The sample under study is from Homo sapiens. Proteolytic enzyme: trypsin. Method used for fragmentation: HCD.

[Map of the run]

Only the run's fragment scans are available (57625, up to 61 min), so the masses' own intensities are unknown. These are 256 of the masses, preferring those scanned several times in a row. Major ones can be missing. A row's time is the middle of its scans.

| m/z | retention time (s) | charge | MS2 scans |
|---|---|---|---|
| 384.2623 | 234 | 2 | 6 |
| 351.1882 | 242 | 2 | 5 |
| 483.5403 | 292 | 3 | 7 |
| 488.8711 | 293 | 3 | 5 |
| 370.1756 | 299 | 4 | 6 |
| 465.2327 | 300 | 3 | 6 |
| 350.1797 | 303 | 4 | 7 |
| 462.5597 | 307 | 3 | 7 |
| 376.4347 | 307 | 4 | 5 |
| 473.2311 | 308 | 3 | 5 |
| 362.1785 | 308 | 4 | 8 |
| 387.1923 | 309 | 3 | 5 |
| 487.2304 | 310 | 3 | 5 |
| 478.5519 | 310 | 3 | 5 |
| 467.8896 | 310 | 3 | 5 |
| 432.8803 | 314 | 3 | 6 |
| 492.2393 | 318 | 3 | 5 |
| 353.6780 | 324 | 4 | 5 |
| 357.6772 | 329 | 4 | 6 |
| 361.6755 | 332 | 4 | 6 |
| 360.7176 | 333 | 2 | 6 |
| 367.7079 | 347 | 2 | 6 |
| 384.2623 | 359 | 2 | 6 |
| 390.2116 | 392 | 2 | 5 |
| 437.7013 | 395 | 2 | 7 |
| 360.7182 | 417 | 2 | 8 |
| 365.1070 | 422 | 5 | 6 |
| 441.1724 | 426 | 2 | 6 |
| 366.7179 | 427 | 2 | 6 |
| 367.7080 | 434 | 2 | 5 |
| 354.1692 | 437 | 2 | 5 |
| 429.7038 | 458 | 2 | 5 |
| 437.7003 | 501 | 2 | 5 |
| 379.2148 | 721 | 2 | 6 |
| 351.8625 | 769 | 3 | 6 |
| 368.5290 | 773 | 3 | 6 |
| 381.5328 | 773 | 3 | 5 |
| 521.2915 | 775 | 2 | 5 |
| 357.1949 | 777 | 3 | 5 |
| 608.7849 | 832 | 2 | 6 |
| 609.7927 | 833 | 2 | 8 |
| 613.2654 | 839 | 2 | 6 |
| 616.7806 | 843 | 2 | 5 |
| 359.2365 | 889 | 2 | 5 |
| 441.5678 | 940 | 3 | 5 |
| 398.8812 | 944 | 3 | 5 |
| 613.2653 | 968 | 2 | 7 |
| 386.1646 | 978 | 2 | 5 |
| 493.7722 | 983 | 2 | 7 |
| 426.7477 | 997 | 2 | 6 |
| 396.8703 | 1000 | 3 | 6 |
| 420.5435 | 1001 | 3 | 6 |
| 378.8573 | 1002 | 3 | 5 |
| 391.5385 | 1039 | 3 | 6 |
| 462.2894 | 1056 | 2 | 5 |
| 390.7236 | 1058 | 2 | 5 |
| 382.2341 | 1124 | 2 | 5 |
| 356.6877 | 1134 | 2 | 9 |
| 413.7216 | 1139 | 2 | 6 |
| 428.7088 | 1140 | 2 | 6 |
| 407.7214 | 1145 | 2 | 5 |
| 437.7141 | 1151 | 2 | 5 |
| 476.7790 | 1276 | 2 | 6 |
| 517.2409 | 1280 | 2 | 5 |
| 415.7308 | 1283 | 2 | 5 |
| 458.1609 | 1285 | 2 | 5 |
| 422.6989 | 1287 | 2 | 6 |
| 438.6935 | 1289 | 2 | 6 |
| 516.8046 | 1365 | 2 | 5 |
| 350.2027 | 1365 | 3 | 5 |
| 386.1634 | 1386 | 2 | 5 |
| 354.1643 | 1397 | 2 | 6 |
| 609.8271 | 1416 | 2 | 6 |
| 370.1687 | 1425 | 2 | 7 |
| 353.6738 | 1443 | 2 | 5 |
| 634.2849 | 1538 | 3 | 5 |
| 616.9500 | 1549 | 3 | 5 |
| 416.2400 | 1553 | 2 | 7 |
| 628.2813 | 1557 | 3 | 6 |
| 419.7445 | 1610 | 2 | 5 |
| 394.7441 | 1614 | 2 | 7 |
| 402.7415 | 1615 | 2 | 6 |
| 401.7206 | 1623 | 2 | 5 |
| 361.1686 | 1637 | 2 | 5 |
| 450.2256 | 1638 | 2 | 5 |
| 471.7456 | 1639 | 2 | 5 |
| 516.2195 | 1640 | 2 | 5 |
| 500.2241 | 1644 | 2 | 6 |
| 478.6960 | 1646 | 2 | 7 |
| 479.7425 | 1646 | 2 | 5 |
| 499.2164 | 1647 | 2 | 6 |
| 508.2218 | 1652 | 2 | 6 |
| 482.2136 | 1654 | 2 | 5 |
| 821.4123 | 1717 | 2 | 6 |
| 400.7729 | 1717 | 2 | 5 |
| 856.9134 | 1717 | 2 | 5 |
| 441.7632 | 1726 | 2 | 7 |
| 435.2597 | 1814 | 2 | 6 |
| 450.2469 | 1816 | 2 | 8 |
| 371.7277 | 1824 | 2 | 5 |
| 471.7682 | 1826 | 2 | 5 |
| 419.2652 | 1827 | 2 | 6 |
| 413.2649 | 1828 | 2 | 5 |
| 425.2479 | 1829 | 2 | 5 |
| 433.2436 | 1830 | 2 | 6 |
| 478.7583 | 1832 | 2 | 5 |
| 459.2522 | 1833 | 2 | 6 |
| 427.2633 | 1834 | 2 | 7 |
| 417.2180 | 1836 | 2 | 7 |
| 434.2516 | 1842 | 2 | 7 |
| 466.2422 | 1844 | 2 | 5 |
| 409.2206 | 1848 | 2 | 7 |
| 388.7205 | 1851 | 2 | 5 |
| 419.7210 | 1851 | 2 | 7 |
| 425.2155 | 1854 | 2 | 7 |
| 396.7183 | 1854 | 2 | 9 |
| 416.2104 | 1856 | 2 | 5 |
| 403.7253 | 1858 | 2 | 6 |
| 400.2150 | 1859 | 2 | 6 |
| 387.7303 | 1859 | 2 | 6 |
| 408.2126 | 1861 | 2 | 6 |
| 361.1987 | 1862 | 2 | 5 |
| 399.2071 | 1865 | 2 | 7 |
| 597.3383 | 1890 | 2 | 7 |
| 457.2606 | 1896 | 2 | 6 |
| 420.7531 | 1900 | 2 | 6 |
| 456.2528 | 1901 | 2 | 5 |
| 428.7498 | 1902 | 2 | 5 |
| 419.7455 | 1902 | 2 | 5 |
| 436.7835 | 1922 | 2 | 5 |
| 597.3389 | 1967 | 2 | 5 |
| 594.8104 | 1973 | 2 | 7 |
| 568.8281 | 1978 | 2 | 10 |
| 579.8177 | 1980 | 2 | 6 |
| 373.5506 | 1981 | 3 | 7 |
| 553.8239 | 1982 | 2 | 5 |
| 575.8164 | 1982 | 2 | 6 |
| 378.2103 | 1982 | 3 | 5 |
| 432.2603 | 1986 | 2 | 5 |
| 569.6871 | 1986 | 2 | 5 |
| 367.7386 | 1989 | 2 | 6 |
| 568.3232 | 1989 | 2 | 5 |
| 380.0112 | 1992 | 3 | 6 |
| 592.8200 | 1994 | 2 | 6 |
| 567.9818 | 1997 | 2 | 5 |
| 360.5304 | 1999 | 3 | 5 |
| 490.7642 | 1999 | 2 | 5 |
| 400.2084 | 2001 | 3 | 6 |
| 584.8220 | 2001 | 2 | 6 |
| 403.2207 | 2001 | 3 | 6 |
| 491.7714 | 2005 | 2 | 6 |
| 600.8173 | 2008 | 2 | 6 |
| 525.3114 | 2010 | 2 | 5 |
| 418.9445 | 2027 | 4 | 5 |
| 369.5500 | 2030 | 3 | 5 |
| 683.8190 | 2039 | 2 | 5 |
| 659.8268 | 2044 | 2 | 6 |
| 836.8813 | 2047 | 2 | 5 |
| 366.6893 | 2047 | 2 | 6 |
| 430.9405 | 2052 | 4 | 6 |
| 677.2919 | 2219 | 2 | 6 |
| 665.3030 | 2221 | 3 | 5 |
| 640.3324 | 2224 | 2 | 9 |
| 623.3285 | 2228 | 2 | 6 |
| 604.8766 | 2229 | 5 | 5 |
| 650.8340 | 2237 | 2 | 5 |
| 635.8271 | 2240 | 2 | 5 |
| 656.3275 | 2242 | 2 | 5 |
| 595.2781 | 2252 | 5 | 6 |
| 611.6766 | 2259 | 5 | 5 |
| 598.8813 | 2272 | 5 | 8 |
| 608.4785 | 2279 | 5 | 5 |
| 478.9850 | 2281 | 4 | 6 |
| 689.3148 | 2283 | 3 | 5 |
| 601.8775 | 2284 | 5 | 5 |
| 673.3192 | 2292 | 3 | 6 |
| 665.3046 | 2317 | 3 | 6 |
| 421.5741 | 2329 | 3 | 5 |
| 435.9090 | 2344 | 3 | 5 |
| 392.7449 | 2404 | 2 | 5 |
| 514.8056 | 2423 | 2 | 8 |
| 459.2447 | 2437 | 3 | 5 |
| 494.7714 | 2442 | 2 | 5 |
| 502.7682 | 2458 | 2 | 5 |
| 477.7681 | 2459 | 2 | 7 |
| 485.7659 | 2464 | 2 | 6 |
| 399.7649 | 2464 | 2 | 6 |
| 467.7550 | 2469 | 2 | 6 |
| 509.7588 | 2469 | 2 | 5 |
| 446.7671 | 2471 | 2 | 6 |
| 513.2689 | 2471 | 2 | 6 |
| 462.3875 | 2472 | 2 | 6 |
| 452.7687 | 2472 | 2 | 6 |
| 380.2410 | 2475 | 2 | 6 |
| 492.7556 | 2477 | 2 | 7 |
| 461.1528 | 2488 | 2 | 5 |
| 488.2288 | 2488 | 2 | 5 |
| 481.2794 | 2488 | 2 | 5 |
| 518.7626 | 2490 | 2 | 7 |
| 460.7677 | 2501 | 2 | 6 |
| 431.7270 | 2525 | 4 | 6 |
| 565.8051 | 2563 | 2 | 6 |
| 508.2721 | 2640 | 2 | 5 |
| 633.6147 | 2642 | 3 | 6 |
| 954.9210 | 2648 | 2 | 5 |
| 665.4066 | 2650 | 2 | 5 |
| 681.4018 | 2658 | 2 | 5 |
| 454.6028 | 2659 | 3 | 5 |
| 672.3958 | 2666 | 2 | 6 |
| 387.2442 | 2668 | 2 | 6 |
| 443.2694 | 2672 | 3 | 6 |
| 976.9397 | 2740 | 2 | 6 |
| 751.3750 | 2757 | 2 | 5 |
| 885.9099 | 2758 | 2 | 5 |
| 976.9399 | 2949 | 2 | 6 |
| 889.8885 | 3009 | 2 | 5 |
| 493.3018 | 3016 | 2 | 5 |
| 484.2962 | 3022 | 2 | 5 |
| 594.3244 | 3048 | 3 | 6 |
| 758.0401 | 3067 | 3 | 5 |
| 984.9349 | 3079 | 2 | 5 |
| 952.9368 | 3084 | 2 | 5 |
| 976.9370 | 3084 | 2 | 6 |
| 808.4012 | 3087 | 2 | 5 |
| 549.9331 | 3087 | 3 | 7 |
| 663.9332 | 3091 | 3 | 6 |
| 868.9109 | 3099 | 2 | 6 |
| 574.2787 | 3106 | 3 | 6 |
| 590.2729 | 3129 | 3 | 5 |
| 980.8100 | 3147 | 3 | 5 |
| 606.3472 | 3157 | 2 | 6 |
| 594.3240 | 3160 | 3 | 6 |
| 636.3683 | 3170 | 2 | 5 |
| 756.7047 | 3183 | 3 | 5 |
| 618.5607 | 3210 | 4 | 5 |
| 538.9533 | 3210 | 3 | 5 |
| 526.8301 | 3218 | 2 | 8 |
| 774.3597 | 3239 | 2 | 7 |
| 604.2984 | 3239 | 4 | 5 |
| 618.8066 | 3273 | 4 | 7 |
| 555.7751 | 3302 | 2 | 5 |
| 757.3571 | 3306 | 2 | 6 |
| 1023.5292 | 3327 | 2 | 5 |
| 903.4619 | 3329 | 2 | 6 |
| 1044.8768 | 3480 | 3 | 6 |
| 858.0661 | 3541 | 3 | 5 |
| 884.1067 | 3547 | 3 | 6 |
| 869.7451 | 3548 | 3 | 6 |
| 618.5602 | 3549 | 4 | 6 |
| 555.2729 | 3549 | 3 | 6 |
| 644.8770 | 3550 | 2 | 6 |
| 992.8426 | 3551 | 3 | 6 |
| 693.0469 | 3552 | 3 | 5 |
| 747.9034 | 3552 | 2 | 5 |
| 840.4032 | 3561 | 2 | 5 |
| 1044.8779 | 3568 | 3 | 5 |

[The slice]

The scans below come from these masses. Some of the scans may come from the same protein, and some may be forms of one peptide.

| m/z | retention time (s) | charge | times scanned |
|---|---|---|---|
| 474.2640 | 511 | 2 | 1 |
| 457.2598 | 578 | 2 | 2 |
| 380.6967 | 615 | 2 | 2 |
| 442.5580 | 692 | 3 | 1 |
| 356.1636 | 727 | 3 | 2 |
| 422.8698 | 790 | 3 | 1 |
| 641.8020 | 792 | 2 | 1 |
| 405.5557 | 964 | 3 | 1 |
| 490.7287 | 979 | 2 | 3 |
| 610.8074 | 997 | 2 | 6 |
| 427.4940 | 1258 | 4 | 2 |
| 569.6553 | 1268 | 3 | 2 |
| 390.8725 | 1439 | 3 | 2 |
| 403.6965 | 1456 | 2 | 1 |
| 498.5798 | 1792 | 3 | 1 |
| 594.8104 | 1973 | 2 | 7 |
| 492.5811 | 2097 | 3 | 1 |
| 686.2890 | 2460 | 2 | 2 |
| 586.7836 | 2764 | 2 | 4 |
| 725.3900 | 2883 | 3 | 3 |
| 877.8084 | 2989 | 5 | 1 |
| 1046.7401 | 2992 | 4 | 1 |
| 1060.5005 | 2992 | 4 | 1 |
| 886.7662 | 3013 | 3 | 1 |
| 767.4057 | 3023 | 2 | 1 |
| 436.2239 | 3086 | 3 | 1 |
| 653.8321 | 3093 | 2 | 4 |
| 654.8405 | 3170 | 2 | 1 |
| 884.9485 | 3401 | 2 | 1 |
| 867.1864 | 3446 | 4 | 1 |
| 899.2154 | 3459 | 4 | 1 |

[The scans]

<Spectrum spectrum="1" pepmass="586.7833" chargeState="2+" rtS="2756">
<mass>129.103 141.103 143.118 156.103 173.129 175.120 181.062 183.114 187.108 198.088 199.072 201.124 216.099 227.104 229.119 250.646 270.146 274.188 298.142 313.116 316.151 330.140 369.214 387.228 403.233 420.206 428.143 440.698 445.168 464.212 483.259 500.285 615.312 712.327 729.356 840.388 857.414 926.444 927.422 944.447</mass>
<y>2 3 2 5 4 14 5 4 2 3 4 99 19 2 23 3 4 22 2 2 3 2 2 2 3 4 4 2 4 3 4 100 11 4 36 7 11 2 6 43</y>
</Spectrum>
ID: DISQNDPEVR
Reliability: 0.99
Close rivals: none
Peaks accounted for: 500.285 y4+, 201.124 a2+, 944.447 y8+, 729.356 y6+, 229.119 b2+, 274.188 y2+, 216.099 internal SQ, 175.120 y1+, 857.414 y7+, 615.312 y5+, 840.388 y7-NH3+, 927.422 y8-NH3+, 445.168 internal SQND, 483.259 y4-NH3+, 420.206 y7-H2O++, 712.327 y6-NH3+, 316.151 b3+, 464.212 y8-NH3++, 198.088 internal SQ-H2O, 403.233 y3+, 330.140 internal SQN, 298.142 b3-H2O+, 227.104 internal PE, 926.444 y8-H2O+

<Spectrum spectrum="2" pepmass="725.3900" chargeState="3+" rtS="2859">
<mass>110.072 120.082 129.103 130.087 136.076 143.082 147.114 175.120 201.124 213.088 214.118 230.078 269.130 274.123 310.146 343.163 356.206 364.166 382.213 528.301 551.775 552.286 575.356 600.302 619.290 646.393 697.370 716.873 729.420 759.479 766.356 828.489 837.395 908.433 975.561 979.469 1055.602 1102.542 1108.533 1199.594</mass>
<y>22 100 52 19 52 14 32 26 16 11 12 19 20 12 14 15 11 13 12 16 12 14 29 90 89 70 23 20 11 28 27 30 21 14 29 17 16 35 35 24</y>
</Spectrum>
ID: KSTPTLTVFPPSTEELQGNK
Reliability: 0.90
Close rivals: none
Peaks accounted for: 120.082 imm F, 600.302 y11++, 129.103 y1-H2O+, 1102.542 y10+, 147.114 y1+, 828.489 b8+, 975.561 b9+, 1199.594 y11+, 130.087 y1-NH3+, 551.775 y10++, 729.420 b7+, 356.206 b7-H2O++

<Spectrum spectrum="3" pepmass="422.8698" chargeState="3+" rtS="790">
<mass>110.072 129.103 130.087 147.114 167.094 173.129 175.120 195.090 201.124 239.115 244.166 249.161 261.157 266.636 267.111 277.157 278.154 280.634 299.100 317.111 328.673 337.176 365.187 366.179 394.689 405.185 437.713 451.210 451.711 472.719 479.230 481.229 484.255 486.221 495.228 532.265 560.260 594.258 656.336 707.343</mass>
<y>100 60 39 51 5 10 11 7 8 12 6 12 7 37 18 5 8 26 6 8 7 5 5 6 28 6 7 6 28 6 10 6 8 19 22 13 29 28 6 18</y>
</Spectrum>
ID: HEVGHIDNSMK
Reliability: 0.99
Close rivals: none
Peaks accounted for: 110.072 imm H, 129.103 y1-H2O+, 147.114 y1+, 130.087 y1-NH3+, 560.260 b5+, 594.258 y5+, 451.711 b8++, 394.689 b7++, 280.634 b5++, 495.228 b9++, 486.221 b9-H2O++, 267.111 b2+, 707.343 y6+, 532.265 a5+, 239.115 a2+, 479.230 y4+, 317.111 internal DNS, 278.154 y2+, 195.090 internal GH, 366.179 b3+, 299.100 internal DNS-H2O, 167.094 internal GH-CO, 337.176 b6++, 365.187 y3+

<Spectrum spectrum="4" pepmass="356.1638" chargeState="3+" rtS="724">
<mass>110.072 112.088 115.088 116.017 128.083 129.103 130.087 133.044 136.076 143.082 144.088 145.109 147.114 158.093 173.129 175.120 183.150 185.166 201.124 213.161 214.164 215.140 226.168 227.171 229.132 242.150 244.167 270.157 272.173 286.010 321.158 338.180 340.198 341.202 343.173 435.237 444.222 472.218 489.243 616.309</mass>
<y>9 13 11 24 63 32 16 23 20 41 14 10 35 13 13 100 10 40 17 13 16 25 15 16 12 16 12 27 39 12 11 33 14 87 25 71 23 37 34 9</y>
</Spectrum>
ID: RGEEC(cam)PYR
Reliability: 0.99
Close rivals: none
Peaks accounted for: 175.120 y1+, 435.237 y3+, 472.218 b4+, 338.180 y2+, 343.173 b3+, 444.222 a4+, 133.044 imm C(cam), 136.076 imm Y, 112.088 imm R-NH3, 158.093 y1-NH3+, 321.158 y2-NH3+

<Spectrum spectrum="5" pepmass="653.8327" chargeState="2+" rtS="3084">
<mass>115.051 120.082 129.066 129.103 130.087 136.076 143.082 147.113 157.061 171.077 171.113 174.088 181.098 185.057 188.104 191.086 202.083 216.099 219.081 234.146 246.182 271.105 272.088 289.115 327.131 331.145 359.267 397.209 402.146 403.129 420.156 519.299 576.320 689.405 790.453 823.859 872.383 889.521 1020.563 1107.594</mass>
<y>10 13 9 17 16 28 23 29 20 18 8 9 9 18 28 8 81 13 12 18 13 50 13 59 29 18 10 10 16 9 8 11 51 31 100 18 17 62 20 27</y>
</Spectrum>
ID: SNS(-h2o)M(ox)VTLGC(cam)LVK
Reliability: 0.90
Close rivals: none
Peaks accounted for: 790.453 y7+, 202.083 b2+, 889.521 y8+, 576.320 y5+, 271.105 b3+, 689.405 y6+, 147.113 y1+, 331.145 internal LGC(cam), 185.057 b2-NH3+, 129.103 y1-H2O+, 130.087 y1-NH3+, 246.182 y2+, 519.299 y4+, 359.267 y3+, 174.088 a2+, 171.113 internal LG

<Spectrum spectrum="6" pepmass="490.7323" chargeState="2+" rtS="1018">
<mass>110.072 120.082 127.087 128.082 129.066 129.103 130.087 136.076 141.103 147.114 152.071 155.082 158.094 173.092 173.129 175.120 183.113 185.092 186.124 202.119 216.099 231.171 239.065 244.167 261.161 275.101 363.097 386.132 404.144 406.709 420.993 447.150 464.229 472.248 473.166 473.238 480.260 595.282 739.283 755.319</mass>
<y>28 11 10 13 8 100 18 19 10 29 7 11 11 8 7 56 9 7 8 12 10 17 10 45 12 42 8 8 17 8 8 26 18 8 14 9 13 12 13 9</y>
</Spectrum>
ID: unidentified

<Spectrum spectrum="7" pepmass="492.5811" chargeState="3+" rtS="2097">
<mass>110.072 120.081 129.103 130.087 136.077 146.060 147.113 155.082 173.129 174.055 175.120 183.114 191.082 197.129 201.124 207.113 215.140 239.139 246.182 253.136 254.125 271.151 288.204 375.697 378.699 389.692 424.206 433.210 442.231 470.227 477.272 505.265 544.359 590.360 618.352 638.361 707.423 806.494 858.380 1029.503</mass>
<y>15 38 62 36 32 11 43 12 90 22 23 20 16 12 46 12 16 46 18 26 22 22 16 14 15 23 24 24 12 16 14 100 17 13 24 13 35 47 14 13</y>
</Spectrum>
ID: NRPHIC(cam)SFW(diox)VK
Reliability: 0.85
Close rivals: none
Peaks accounted for: 505.265 b4+, 129.103 y1-H2O+, 147.113 y1+, 120.081 imm F, 130.087 y1-NH3+, 253.136 b4++, 618.352 b5+, 424.206 b7-H2O++, 433.210 b7++, 389.692 b6++, 254.125 b2-NH3+, 271.151 b2+, 246.182 y2+, 110.072 imm H, 858.380 y6+, 477.272 a4+

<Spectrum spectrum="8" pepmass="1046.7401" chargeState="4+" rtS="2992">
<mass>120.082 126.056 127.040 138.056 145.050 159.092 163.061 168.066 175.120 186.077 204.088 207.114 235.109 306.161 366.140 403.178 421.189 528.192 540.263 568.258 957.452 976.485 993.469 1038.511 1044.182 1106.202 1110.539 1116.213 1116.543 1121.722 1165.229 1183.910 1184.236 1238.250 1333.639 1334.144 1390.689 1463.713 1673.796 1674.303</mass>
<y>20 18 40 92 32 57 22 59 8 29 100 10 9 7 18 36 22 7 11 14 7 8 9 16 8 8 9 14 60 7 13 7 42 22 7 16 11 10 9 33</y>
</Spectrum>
ID: unidentified

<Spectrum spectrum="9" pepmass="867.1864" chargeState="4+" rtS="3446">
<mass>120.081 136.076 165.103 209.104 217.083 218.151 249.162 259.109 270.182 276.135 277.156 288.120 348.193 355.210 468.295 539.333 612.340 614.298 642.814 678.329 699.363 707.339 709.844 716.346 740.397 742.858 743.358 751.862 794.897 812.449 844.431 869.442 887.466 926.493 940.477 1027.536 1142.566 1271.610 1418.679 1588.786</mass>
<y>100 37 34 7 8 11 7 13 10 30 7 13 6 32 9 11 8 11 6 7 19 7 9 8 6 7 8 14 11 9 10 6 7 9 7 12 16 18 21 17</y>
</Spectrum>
ID: FQS(fo)AAIGALQEASEAYLVGLFEDTNLC(cam)AIHAK
Reliability: 0.35
Close rivals: none
Peaks accounted for: 120.081 imm F, 136.076 imm Y, 355.210 y3+, 276.135 b2+, 1418.679 y12+, 699.363 y6+, 1271.610 y11+, 1588.786 y14+, 1142.566 y10+, 288.120 internal EAS, 259.109 b2-NH3+, 1027.536 y9+, 794.897 y14++, 539.333 y5+, 218.151 y2+, 270.182 internal LVG, 844.431 y15++, 709.844 y12++, 812.449 y7+, 468.295 y4+, 926.493 y8+, 217.083 internal SE, 277.156 internal YL, 249.162 internal YL-CO, 887.466 b9+, 209.104 internal HA, 348.193 internal AYL

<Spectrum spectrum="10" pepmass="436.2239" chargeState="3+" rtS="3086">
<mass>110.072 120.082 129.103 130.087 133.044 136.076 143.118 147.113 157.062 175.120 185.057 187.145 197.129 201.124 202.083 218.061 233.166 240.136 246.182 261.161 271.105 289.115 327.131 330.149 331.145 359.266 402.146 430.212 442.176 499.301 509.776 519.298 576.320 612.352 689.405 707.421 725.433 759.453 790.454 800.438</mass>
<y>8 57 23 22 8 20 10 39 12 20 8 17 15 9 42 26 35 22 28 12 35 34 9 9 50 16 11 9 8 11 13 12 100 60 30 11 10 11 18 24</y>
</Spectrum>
Same neutral mass as scan 5, in a different charge state and at about the same time. A modification may sit on another residue here, which would move the fragments between the two sites. The peaks in common include scan 5's b2+, y1+, y2+, y3+, y4+, y5+ and y6+.
ID: SNSM(ox)VT(-h2o)LGC(cam)LVK
Reliability: 0.50
Close rivals: SNS(-h2o)M(ox)VTLGC(cam)LVK [0.15]
The fragments leave the site open.
Peaks accounted for (best match): 576.320 y5+, 331.145 internal LGC(cam), 202.083 b2+, 147.113 y1+, 271.105 b3-H2O+, 289.115 b3+, 689.405 y6+, 246.182 y2+, 218.061 internal GC(cam), 129.103 y1-H2O+, 130.087 y1-NH3+, 359.266 y3+, 197.129 internal T(-h2o)L, 509.776 y9++, 519.298 y4+, 330.149 internal M(ox)VT(-h2o), 430.212 internal GC(cam)LV, 185.057 b2-NH3+, 133.044 imm C(cam)

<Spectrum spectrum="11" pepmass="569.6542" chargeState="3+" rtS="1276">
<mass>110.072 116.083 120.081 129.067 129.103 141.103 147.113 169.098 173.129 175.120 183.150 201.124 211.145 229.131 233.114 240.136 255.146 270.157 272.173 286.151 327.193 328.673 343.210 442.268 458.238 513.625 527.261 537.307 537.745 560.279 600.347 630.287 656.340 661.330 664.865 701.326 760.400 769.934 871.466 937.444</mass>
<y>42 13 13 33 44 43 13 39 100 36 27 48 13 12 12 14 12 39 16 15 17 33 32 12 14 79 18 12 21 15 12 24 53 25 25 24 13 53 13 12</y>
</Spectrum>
ID: PAPIEKSISKPEGTPR
Reliability: 0.90
Close rivals: none
Peaks accounted for: 513.625 y14+++, 769.934 y14++, 656.340 y6+, 141.103 a2+, 169.098 b2+, 175.120 y1+, 328.673 y6++, 664.865 y12++, 272.173 y2+, 871.466 y8+, 600.347 y11++, 537.307 y15+++, 255.146 y2-NH3+

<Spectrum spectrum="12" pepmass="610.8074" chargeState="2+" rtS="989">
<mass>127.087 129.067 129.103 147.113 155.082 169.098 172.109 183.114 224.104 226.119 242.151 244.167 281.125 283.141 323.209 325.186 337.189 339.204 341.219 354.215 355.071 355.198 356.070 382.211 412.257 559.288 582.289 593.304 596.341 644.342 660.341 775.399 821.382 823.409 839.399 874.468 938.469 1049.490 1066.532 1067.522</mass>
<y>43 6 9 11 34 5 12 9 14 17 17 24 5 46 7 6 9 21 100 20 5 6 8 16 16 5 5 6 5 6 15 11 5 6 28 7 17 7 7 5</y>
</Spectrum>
ID: unknown

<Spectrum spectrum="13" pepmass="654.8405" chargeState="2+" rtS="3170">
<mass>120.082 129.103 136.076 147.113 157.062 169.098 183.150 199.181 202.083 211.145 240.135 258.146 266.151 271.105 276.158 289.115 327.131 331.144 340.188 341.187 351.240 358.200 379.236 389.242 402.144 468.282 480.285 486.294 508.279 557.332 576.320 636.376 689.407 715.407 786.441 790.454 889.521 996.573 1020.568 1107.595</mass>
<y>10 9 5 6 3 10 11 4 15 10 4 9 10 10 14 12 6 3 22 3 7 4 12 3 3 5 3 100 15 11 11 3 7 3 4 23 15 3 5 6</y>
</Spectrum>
Against scan 5, the neutral mass is about 2.02 Da heavier. Shared peaks include that scan's b2+, y1+, y5+, y6+, y7+ and y8+.
ID: SNSMVTLGC(cam)LVK
Reliability: 0.99
Close rivals: none
Peaks accounted for: 790.454 y7+, 202.083 b2+, 889.521 y8+, 289.115 b3+, 576.320 y5+, 271.105 b3-H2O+, 129.103 y1-H2O+, 689.407 y6+, 1107.595 y10+, 147.113 y1+, 1020.568 y9+, 331.144 internal LGC(cam), 402.144 b4-H2O+

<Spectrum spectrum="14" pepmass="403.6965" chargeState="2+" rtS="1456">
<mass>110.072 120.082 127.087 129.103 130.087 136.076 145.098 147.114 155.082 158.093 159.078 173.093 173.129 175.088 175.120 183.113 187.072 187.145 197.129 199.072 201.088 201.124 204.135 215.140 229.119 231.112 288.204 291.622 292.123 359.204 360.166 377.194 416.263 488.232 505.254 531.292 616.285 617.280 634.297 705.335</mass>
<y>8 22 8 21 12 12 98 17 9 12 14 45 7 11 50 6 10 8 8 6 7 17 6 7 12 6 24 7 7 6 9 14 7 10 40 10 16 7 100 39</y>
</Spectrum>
ID: TASADWR
Reliability: 0.20
Close rivals: TASWEGR [0.05]
More than one peptide fits the precursor and some of the fragments.
Peaks accounted for (best match): 634.297 y5+, 145.098 a2+, 175.120 y1+, 173.093 b2+, 705.335 y6+, 616.285 y5-H2O+, 159.078 internal AS, 158.093 y1-NH3+, 187.072 internal AD, 155.082 b2-H2O+, 617.280 y5-NH3+

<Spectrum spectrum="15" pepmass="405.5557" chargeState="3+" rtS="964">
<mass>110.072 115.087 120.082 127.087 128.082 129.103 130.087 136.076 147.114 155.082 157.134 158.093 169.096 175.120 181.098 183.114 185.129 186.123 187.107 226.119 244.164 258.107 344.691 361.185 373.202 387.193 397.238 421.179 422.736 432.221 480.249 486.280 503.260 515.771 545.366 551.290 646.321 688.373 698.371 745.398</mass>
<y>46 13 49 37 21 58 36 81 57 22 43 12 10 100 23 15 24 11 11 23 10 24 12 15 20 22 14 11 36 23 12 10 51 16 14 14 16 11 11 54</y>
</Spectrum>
ID: LAADVGK(cam)AGAER
Reliability: 0.90
Close rivals: none
Peaks accounted for: 175.120 y1+, 745.398 y7+, 503.260 y5+, 157.134 a2+, 422.736 y8++, 185.129 b2+, 258.107 internal AAD, 432.221 y4+, 373.202 y7++, 515.771 y10++, 551.290 y11++, 158.093 y1-NH3+, 344.691 y6++, 480.249 y9++, 688.373 y6+

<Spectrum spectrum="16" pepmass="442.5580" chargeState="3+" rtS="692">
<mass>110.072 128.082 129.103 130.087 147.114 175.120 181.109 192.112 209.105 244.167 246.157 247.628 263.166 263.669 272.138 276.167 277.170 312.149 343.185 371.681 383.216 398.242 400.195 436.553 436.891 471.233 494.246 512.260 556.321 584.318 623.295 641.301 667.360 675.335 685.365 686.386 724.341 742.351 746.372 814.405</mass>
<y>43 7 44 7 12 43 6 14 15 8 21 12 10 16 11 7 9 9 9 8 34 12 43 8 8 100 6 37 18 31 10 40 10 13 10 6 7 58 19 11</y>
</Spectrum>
ID: RDQALTEEHAR
Reliability: 0.99
Close rivals: none
Peaks accounted for: 471.233 b4+, 742.351 y6+, 110.072 imm H, 400.195 b3+, 175.120 y1+, 641.301 y5+, 512.260 y4+, 383.216 y3+, 584.318 b5+, 246.157 y2+, 556.321 a5+, 209.105 internal HA, 192.112 y3++, 247.628 y4-H2O++, 272.138 b2+, 814.405 b7+, 667.360 b6-H2O+, 685.365 b6+, 623.295 y5-H2O+, 343.185 b6++, 312.149 y5-H2O++, 371.681 y6++, 436.891 parent-H2O+++ iso1, 436.553 parent-H2O+++, 724.341 y6-H2O+, 494.246 y4-H2O+, 181.109 internal HA-CO

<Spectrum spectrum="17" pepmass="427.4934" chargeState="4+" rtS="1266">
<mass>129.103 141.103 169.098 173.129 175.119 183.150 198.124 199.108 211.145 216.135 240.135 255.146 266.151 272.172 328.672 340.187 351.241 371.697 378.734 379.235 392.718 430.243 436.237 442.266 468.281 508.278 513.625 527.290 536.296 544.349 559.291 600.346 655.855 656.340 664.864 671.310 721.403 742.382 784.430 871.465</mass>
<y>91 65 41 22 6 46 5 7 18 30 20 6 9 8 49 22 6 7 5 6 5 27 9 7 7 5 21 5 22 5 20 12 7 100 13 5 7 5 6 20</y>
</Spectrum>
Same neutral mass as scan 11, at another charge and at about the same time. Recurring here: scan 11's y1+, y2+, y6+, y6++, y8+, y11++, y12++ and y14+++.
ID: PAPIEKSISKPEGTPR
Reliability: 0.99
Close rivals: none
Peaks accounted for: 656.340 y6+, 141.103 a2+, 328.672 y6++, 183.150 internal PI-CO, 169.098 b2+, 216.135 internal KS, 430.243 y4+, 536.296 y10++, 340.187 internal PIE, 513.625 y14+++, 871.465 y8+, 559.291 y5+, 211.145 internal PI, 664.864 y12++, 600.346 y11++, 266.151 b3+, 436.237 y8++, 272.172 y2+, 655.855 y12-H2O++, 721.403 y13++, 199.108 internal TP, 468.281 internal PIEK, 351.241 a4+, 379.235 b4+, 784.430 y7+, 175.119 y1+, 255.146 y2-NH3+, 392.718 y7++, 508.278 b5+, 527.290 y10-H2O++, 198.124 internal KS-H2O

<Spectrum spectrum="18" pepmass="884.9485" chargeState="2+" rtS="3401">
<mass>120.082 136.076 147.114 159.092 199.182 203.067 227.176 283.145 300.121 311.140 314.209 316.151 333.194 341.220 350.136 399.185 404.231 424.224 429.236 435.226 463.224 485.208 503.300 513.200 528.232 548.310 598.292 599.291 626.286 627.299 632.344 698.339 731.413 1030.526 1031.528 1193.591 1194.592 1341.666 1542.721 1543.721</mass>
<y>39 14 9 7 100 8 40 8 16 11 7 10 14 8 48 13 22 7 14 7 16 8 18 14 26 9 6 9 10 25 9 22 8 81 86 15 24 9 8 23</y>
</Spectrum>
ID: LISDFYPSDVEVAWK
Reliability: 0.99
Close rivals: none
Peaks accounted for: 199.182 a2+, 1031.528 y9+ iso1, 1030.526 y9+, 350.136 internal SDF, 227.176 b2+, 120.082 imm F, 528.232 internal PSDVE, 627.299 internal PSDVEV, 404.231 y3+, 503.300 y4+, 300.121 internal PSD, 463.224 internal ISDF, 1193.591 y10+, 513.200 internal SDFY, 429.236 b4+, 333.194 y2+, 136.076 imm Y, 311.140 internal FY, 316.151 internal ISD, 632.344 y5+, 147.114 y1+, 283.145 internal FY-CO, 203.067 internal SD, 731.413 y6+, 1542.721 y13+, 159.092 imm W, 314.209 b3+

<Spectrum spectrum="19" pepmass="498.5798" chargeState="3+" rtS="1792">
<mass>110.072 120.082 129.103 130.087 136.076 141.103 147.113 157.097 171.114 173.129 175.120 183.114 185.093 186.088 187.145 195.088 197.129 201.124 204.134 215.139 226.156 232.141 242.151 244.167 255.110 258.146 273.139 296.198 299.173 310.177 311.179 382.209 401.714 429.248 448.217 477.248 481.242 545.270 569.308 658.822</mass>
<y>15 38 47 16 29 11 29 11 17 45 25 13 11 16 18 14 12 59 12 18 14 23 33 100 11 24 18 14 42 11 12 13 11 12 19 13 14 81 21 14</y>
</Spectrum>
ID: LSNRP(ox)AFM(ox)PSEGR
Reliability: 0.65
Close rivals: none
Peaks accounted for: 545.270 y5+, 201.124 b2+, 173.129 a2+, 120.082 imm F, 175.120 y1+, 232.141 y2+, 448.217 y4+, 273.139 y5++, 183.114 b2-H2O+, 477.248 parent-CH4SO+++, 401.714 b7++

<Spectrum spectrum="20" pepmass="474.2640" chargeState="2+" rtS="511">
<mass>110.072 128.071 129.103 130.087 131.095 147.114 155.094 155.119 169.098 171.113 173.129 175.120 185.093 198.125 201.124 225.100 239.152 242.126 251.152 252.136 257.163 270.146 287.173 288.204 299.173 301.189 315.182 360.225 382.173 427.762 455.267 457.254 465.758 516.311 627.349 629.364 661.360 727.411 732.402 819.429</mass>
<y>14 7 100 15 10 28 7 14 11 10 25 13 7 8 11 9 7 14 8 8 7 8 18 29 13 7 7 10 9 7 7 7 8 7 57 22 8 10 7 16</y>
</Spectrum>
ID: KSAP(ox)STGGVK
Reliability: 0.70
Close rivals: none
Peaks accounted for: 129.103 y1-H2O+, 147.114 y1+, 287.173 b3+, 819.429 y9+, 130.087 y1-NH3+, 360.225 y4+, 198.125 b2-H2O+, 661.360 y7+, 270.146 b3-NH3+, 465.758 parent-NH3++, 732.402 y8+

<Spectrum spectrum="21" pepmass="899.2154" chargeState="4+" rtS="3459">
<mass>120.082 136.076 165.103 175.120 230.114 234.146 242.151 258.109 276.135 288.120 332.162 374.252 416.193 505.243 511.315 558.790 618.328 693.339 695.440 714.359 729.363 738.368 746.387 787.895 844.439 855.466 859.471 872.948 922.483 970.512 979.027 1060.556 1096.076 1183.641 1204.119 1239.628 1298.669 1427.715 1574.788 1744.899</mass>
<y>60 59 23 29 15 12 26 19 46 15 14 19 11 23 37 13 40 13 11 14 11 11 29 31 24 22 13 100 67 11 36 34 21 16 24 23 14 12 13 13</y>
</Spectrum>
ID: FQSAAIGALQEASEAYLVGLFEDTNLC(cam)AIHAKR
Reliability: 0.99
Close rivals: none
Peaks accounted for: 872.948 y15++, 922.483 y16++, 120.082 imm F, 136.076 imm Y, 276.135 b2+, 618.328 b6+, 511.315 y4+, 979.027 y17++, 1060.556 y18++, 787.895 y13++, 746.387 b8+, 175.120 y1+, 242.151 internal LQ, 1204.119 y21++, 844.439 y14++, 1239.628 y22++, 505.243 b5+, 855.466 y7+, 1096.076 y19++, 374.252 y3+, 258.109 internal QE, 1183.641 y10+, 288.120 internal EAS, 230.114 internal SAA, 1298.669 y11+, 714.359 y12++, 859.471 b9+, 1574.788 y13+, 1744.899 y15+, 1427.715 y12+, 416.193 b4-H2O+, 729.363 b8-NH3+, 695.440 y6+, 970.512 b10-NH3+

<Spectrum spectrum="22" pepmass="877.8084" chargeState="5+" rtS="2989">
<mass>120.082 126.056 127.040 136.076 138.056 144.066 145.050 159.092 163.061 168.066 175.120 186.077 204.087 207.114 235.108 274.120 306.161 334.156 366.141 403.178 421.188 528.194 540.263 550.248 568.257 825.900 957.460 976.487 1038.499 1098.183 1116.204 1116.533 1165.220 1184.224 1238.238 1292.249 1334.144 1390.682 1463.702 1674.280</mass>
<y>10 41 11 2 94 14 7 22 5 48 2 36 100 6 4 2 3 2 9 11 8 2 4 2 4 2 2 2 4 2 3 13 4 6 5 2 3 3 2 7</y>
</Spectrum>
ID: none found

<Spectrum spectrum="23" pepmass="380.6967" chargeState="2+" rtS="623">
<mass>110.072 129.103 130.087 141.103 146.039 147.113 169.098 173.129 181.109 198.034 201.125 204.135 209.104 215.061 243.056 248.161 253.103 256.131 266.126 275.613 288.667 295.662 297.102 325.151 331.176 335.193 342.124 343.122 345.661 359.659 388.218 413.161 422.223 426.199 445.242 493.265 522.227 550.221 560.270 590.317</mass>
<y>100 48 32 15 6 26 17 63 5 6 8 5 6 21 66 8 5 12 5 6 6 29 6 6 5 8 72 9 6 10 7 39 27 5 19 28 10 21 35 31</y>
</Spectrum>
ID: TVDGPSGK
Reliability: 0.90
Close rivals: none
Peaks accounted for: 173.129 a2+, 129.103 y1-H2O+, 560.270 y6+, 130.087 y1-NH3+, 147.113 y1+, 445.242 y5+, 201.125 b2+, 388.218 y4+, 204.135 y2+

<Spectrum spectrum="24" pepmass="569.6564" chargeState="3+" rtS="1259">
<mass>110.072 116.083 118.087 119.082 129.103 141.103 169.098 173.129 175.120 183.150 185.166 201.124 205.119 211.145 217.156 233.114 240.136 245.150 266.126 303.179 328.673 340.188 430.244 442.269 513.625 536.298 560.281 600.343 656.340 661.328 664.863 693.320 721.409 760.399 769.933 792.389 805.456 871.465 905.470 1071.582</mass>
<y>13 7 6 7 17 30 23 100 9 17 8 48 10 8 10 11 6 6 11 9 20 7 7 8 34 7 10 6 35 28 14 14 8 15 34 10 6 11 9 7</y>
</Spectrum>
The same neutral mass as scan 17, at another charge and at about the same time. The peaks in common include scan 17's y6+, y6++, y8+, y10++, y11++, y12++, y13++ and y14+++.
ID: PAPIEKSISKPEGTPR
Reliability: 0.99
Close rivals: none
Peaks accounted for: 656.340 y6+, 513.625 y14+++, 769.933 y14++, 141.103 a2+, 169.098 b2+, 328.673 y6++, 664.863 y12++, 871.465 y8+, 175.120 y1+, 721.409 y13++, 430.244 y4+, 340.188 internal PIE, 1071.582 y10+, 536.298 y10++, 600.343 y11++, 805.456 y15++

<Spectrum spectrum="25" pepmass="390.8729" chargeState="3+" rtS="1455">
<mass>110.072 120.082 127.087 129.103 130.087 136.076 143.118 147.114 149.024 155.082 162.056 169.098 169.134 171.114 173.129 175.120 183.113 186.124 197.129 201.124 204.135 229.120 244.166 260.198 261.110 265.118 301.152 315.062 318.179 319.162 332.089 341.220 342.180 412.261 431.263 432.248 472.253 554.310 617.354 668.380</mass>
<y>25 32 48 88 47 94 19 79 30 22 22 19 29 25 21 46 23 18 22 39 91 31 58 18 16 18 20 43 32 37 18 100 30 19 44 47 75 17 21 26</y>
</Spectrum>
ID: GPQVYT(-h2o)MAPPK
Reliability: 0.80
Close rivals: none
Peaks accounted for: 341.220 y3+, 136.076 imm Y, 129.103 y1-H2O+, 147.114 y1+, 244.166 y2+, 127.087 a2+, 130.087 y1-NH3+, 171.114 y3++, 155.082 b2+, 412.261 y4+

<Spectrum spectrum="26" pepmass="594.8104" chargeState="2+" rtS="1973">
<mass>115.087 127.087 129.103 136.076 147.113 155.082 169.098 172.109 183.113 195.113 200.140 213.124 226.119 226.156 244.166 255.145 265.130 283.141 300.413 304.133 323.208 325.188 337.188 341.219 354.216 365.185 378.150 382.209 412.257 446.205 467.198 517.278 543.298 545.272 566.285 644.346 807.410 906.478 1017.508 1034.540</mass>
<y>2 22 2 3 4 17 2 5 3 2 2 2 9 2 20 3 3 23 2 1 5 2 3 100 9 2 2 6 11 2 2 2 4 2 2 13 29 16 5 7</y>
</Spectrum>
ID: GPQVYTMAPPK
Reliability: 0.99
Close rivals: none
Peaks accounted for: 341.219 y3+, 807.410 y7+, 283.141 b3+, 127.087 a2+, 244.166 y2+, 155.082 b2+, 906.478 y8+, 644.346 y6+, 412.257 y4+, 354.216 a4+, 226.119 internal PQ, 1034.540 y9+, 382.209 b4+, 323.208 y3-H2O+, 1017.508 y9-NH3+, 543.298 y5+, 147.113 y1+, 136.076 imm Y, 265.130 b3-H2O+, 255.145 a3+, 226.156 y2-H2O+, 195.113 internal PP, 169.098 internal AP, 325.188 internal PQV, 129.103 y1-H2O+, 467.198 internal YTMA, 545.272 b5+, 365.185 b4-NH3+, 517.278 a5+, 304.133 internal TMA

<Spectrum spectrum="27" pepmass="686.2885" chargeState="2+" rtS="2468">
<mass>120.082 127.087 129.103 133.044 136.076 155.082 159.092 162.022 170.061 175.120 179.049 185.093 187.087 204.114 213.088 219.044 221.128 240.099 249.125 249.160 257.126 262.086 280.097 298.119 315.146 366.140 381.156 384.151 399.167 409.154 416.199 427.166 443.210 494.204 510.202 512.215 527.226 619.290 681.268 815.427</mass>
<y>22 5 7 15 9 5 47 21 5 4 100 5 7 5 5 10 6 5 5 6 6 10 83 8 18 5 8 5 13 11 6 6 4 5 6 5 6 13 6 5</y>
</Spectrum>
ID: ETWQQGNTFTC(cam)
Reliability: 0.85
Close rivals: none
Peaks accounted for: 179.049 y1+, 280.097 y2+, 159.092 imm W, 120.082 imm F, 315.146 internal WQ, 133.044 imm C(cam), 399.167 b3-H2O+, 409.154 y3-H2O+, 262.086 y2-H2O+, 257.126 internal QQ, 221.128 internal TF-CO, 527.226 b4-H2O+, 681.268 y6-H2O+, 427.166 y3+, 510.202 y4-H2O+, 213.088 b2-H2O+, 249.125 internal TF

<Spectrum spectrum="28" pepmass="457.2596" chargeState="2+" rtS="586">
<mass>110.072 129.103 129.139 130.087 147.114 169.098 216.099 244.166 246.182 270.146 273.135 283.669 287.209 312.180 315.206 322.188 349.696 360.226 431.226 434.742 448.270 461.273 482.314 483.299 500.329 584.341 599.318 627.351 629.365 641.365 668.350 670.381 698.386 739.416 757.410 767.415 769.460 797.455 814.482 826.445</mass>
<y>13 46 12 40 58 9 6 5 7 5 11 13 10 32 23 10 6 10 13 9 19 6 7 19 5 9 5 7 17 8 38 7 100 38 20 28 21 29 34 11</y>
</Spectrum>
ID: KSAPS(-h2o)TGGVK
Reliability: 0.80
Close rivals: KSAPST(-h2o)GGVK [0.05]
The fragments leave the site open.
Peaks accounted for (best match): 698.386 y8+, 147.114 y1+, 129.103 y1-H2O+, 130.087 y1-NH3+, 739.416 a9+, 767.415 b9+, 360.226 y4+, 246.182 y2+, 627.351 y7+, 349.696 y8++, 216.099 internal TGG, 461.273 y5+, 270.146 b3-NH3+

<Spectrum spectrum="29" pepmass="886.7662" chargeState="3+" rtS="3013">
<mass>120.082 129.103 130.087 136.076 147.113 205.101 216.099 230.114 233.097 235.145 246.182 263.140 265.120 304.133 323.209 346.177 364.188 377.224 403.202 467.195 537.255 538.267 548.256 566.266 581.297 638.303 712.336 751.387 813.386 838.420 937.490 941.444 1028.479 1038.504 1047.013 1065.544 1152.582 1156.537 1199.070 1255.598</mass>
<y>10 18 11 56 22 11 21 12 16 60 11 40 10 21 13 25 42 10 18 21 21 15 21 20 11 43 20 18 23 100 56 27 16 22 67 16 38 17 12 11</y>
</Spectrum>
ID: VYTMAPPKEEMTQSQVSITC(cam)MVK
Reliability: 0.99
Close rivals: none
Peaks accounted for: 838.420 y7+, 1047.013 y18++, 235.145 a2+, 937.490 y8+, 136.076 imm Y, 638.303 y5+, 364.188 b3+, 263.140 b2+, 1152.582 y10+, 941.444 y16-NH3++, 346.177 b3-H2O+, 1038.504 y18-NH3++, 147.113 y1+, 304.133 internal TMA, 216.099 internal QS, 537.255 y4+, 548.256 b5-H2O+, 467.195 internal YTMA, 712.336 internal PPKEEM, 566.266 b5+, 751.387 y6+, 129.103 y1-H2O+, 1065.544 y9+, 233.097 internal TM, 323.209 internal PPK, 230.114 internal TQ, 130.087 y1-NH3+, 581.297 internal PPKEE, 205.101 internal TM-CO, 246.182 y2+, 377.224 y3+, 265.120 internal YT

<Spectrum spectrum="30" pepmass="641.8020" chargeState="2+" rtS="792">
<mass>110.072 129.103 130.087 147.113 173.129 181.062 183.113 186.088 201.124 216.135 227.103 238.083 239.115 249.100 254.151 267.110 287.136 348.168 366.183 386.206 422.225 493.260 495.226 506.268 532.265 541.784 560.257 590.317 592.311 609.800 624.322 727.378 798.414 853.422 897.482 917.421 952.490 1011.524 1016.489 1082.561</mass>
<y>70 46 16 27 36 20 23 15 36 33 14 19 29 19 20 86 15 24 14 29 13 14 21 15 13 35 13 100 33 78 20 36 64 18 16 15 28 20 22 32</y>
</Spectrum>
Compared with scan 3, this peptide measures about 16.00 Da heavier. Recurring here: scan 3's b2+, b3+, b5+ and y1+. Shifted by that mass: scan 3's y4+ to 495.226.
ID: HEVGHIDNSM(ox)K
Reliability: 0.99
Close rivals: none
Peaks accounted for: 267.110 b2+, 609.800 parent-CH4SO++, 110.072 imm H, 129.103 y1-H2O+, 239.115 a2+, 952.490 y9-CH4SO+, 147.113 y1+, 348.168 b3-H2O+, 1016.489 y9+, 495.226 y4+, 249.100 b2-H2O+, 853.422 y8-CH4SO+, 130.087 y1-NH3+, 917.421 y8+, 366.183 b3+, 560.257 b5+, 532.265 a5+

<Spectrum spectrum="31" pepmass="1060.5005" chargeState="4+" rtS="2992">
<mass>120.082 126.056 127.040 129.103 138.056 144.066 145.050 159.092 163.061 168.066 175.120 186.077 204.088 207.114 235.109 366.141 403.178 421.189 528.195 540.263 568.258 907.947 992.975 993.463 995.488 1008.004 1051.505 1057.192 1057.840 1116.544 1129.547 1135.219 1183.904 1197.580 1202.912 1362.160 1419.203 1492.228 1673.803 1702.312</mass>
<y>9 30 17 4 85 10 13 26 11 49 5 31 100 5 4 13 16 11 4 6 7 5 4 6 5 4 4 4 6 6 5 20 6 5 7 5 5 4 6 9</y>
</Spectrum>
ID: unidentified

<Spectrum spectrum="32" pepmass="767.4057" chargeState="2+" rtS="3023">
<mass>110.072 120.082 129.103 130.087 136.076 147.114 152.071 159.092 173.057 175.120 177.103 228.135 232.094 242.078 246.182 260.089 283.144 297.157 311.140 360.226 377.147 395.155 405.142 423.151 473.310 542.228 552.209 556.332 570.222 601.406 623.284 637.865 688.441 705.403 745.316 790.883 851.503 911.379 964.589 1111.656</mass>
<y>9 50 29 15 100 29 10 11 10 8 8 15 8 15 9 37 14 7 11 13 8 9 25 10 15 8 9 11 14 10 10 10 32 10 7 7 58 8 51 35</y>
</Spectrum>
ID: DGSYFLYSKLNVK
Reliability: 0.99
Close rivals: none
Peaks accounted for: 136.076 imm Y, 851.503 y7+, 964.589 y8+, 120.082 imm F, 260.089 b3+, 1111.656 y9+, 688.441 y6+, 129.103 y1-H2O+, 147.114 y1+, 405.142 b4-H2O+, 228.135 internal LN, 242.078 b3-H2O+, 473.310 y4+, 130.087 y1-NH3+, 570.222 b5+, 283.144 internal YF-CO, 360.226 y3+, 311.140 internal YF, 556.332 y9++, 423.151 b4+, 637.865 y10++, 173.057 b2+, 601.406 y5+, 395.155 a4+, 246.182 y2+, 552.209 b5-H2O+, 542.228 a5+, 232.094 a3+

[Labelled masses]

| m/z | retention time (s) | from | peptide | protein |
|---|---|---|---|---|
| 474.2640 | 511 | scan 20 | KSAP(ox)STGGVK (uncertain) | H3-3A, if the peptide is right |
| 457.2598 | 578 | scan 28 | KSAPS(-h2o)TGGVK (site uncertain) | H3-3A |
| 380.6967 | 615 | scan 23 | TVDGPSGK | GAPDH |
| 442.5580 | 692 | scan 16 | RDQALTEEHAR | ACTN1 |
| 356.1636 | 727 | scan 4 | RGEEC(cam)PYR | RBM22 |
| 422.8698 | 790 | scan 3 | HEVGHIDNSMK | ERGIC1 |
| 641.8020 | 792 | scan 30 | HEVGHIDNSM(ox)K | ERGIC1 |
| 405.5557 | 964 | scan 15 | LAADVGK(cam)AGAER | SLC25A5 |
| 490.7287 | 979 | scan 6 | no label | - |
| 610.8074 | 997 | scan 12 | no label | - |
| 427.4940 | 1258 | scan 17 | PAPIEKSISKPEGTPR | - |
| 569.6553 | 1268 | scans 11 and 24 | PAPIEKSISKPEGTPR | - |
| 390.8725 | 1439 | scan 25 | GPQVYT(-h2o)MAPPK (uncertain) | - |
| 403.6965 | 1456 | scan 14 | TASADWR (only a guess) | - |
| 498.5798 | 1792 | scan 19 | LSNRP(ox)AFM(ox)PSEGR (uncertain) | ACTN1, if the peptide is right |
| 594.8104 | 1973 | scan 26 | GPQVYTMAPPK | - |
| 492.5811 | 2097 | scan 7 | NRPHIC(cam)SFW(diox)VK | RBM22 |
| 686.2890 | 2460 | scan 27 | ETWQQGNTFTC(cam) | - |
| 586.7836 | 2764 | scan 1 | DISQNDPEVR | - |
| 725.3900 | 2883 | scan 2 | KSTPTLTVFPPSTEELQGNK | - |
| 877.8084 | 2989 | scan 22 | no label | - |
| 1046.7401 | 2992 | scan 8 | no label | - |
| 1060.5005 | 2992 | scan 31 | no label | - |
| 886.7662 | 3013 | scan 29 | VYTMAPPKEEMTQSQVSITC(cam)MVK | - |
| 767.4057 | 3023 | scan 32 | DGSYFLYSKLNVK | - |
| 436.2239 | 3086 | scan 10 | SNSM(ox)VT(-h2o)LGC(cam)LVK (uncertain) | - |
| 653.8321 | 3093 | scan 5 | SNS(-h2o)M(ox)VTLGC(cam)LVK | - |
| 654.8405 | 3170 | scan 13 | SNSMVTLGC(cam)LVK | - |
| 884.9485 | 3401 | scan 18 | LISDFYPSDVEVAWK | - |
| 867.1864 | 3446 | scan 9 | FQS(fo)AAIGALQEASEAYLVGLFEDTNLC(cam)AIHAK (only a guess) | H3-3A, if the peptide is right |
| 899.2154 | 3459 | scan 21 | FQSAAIGALQEASEAYLVGLFEDTNLC(cam)AIHAKR | H3-3A |

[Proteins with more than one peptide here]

- Scans 4 and 7: 2 peptides of Pre-mRNA-splicing factor RBM22 (RBM22, Q9NW64). These scans cover residues 160-170 and 175-182 of its 420 residues.
- Scans 21 and 28: 2 peptides of Histone H3.3 (H3-3A, P84243). These scans cover residues 28-37 and 85-117 of its 136 residues. Scans 9 and 20 may belong here too.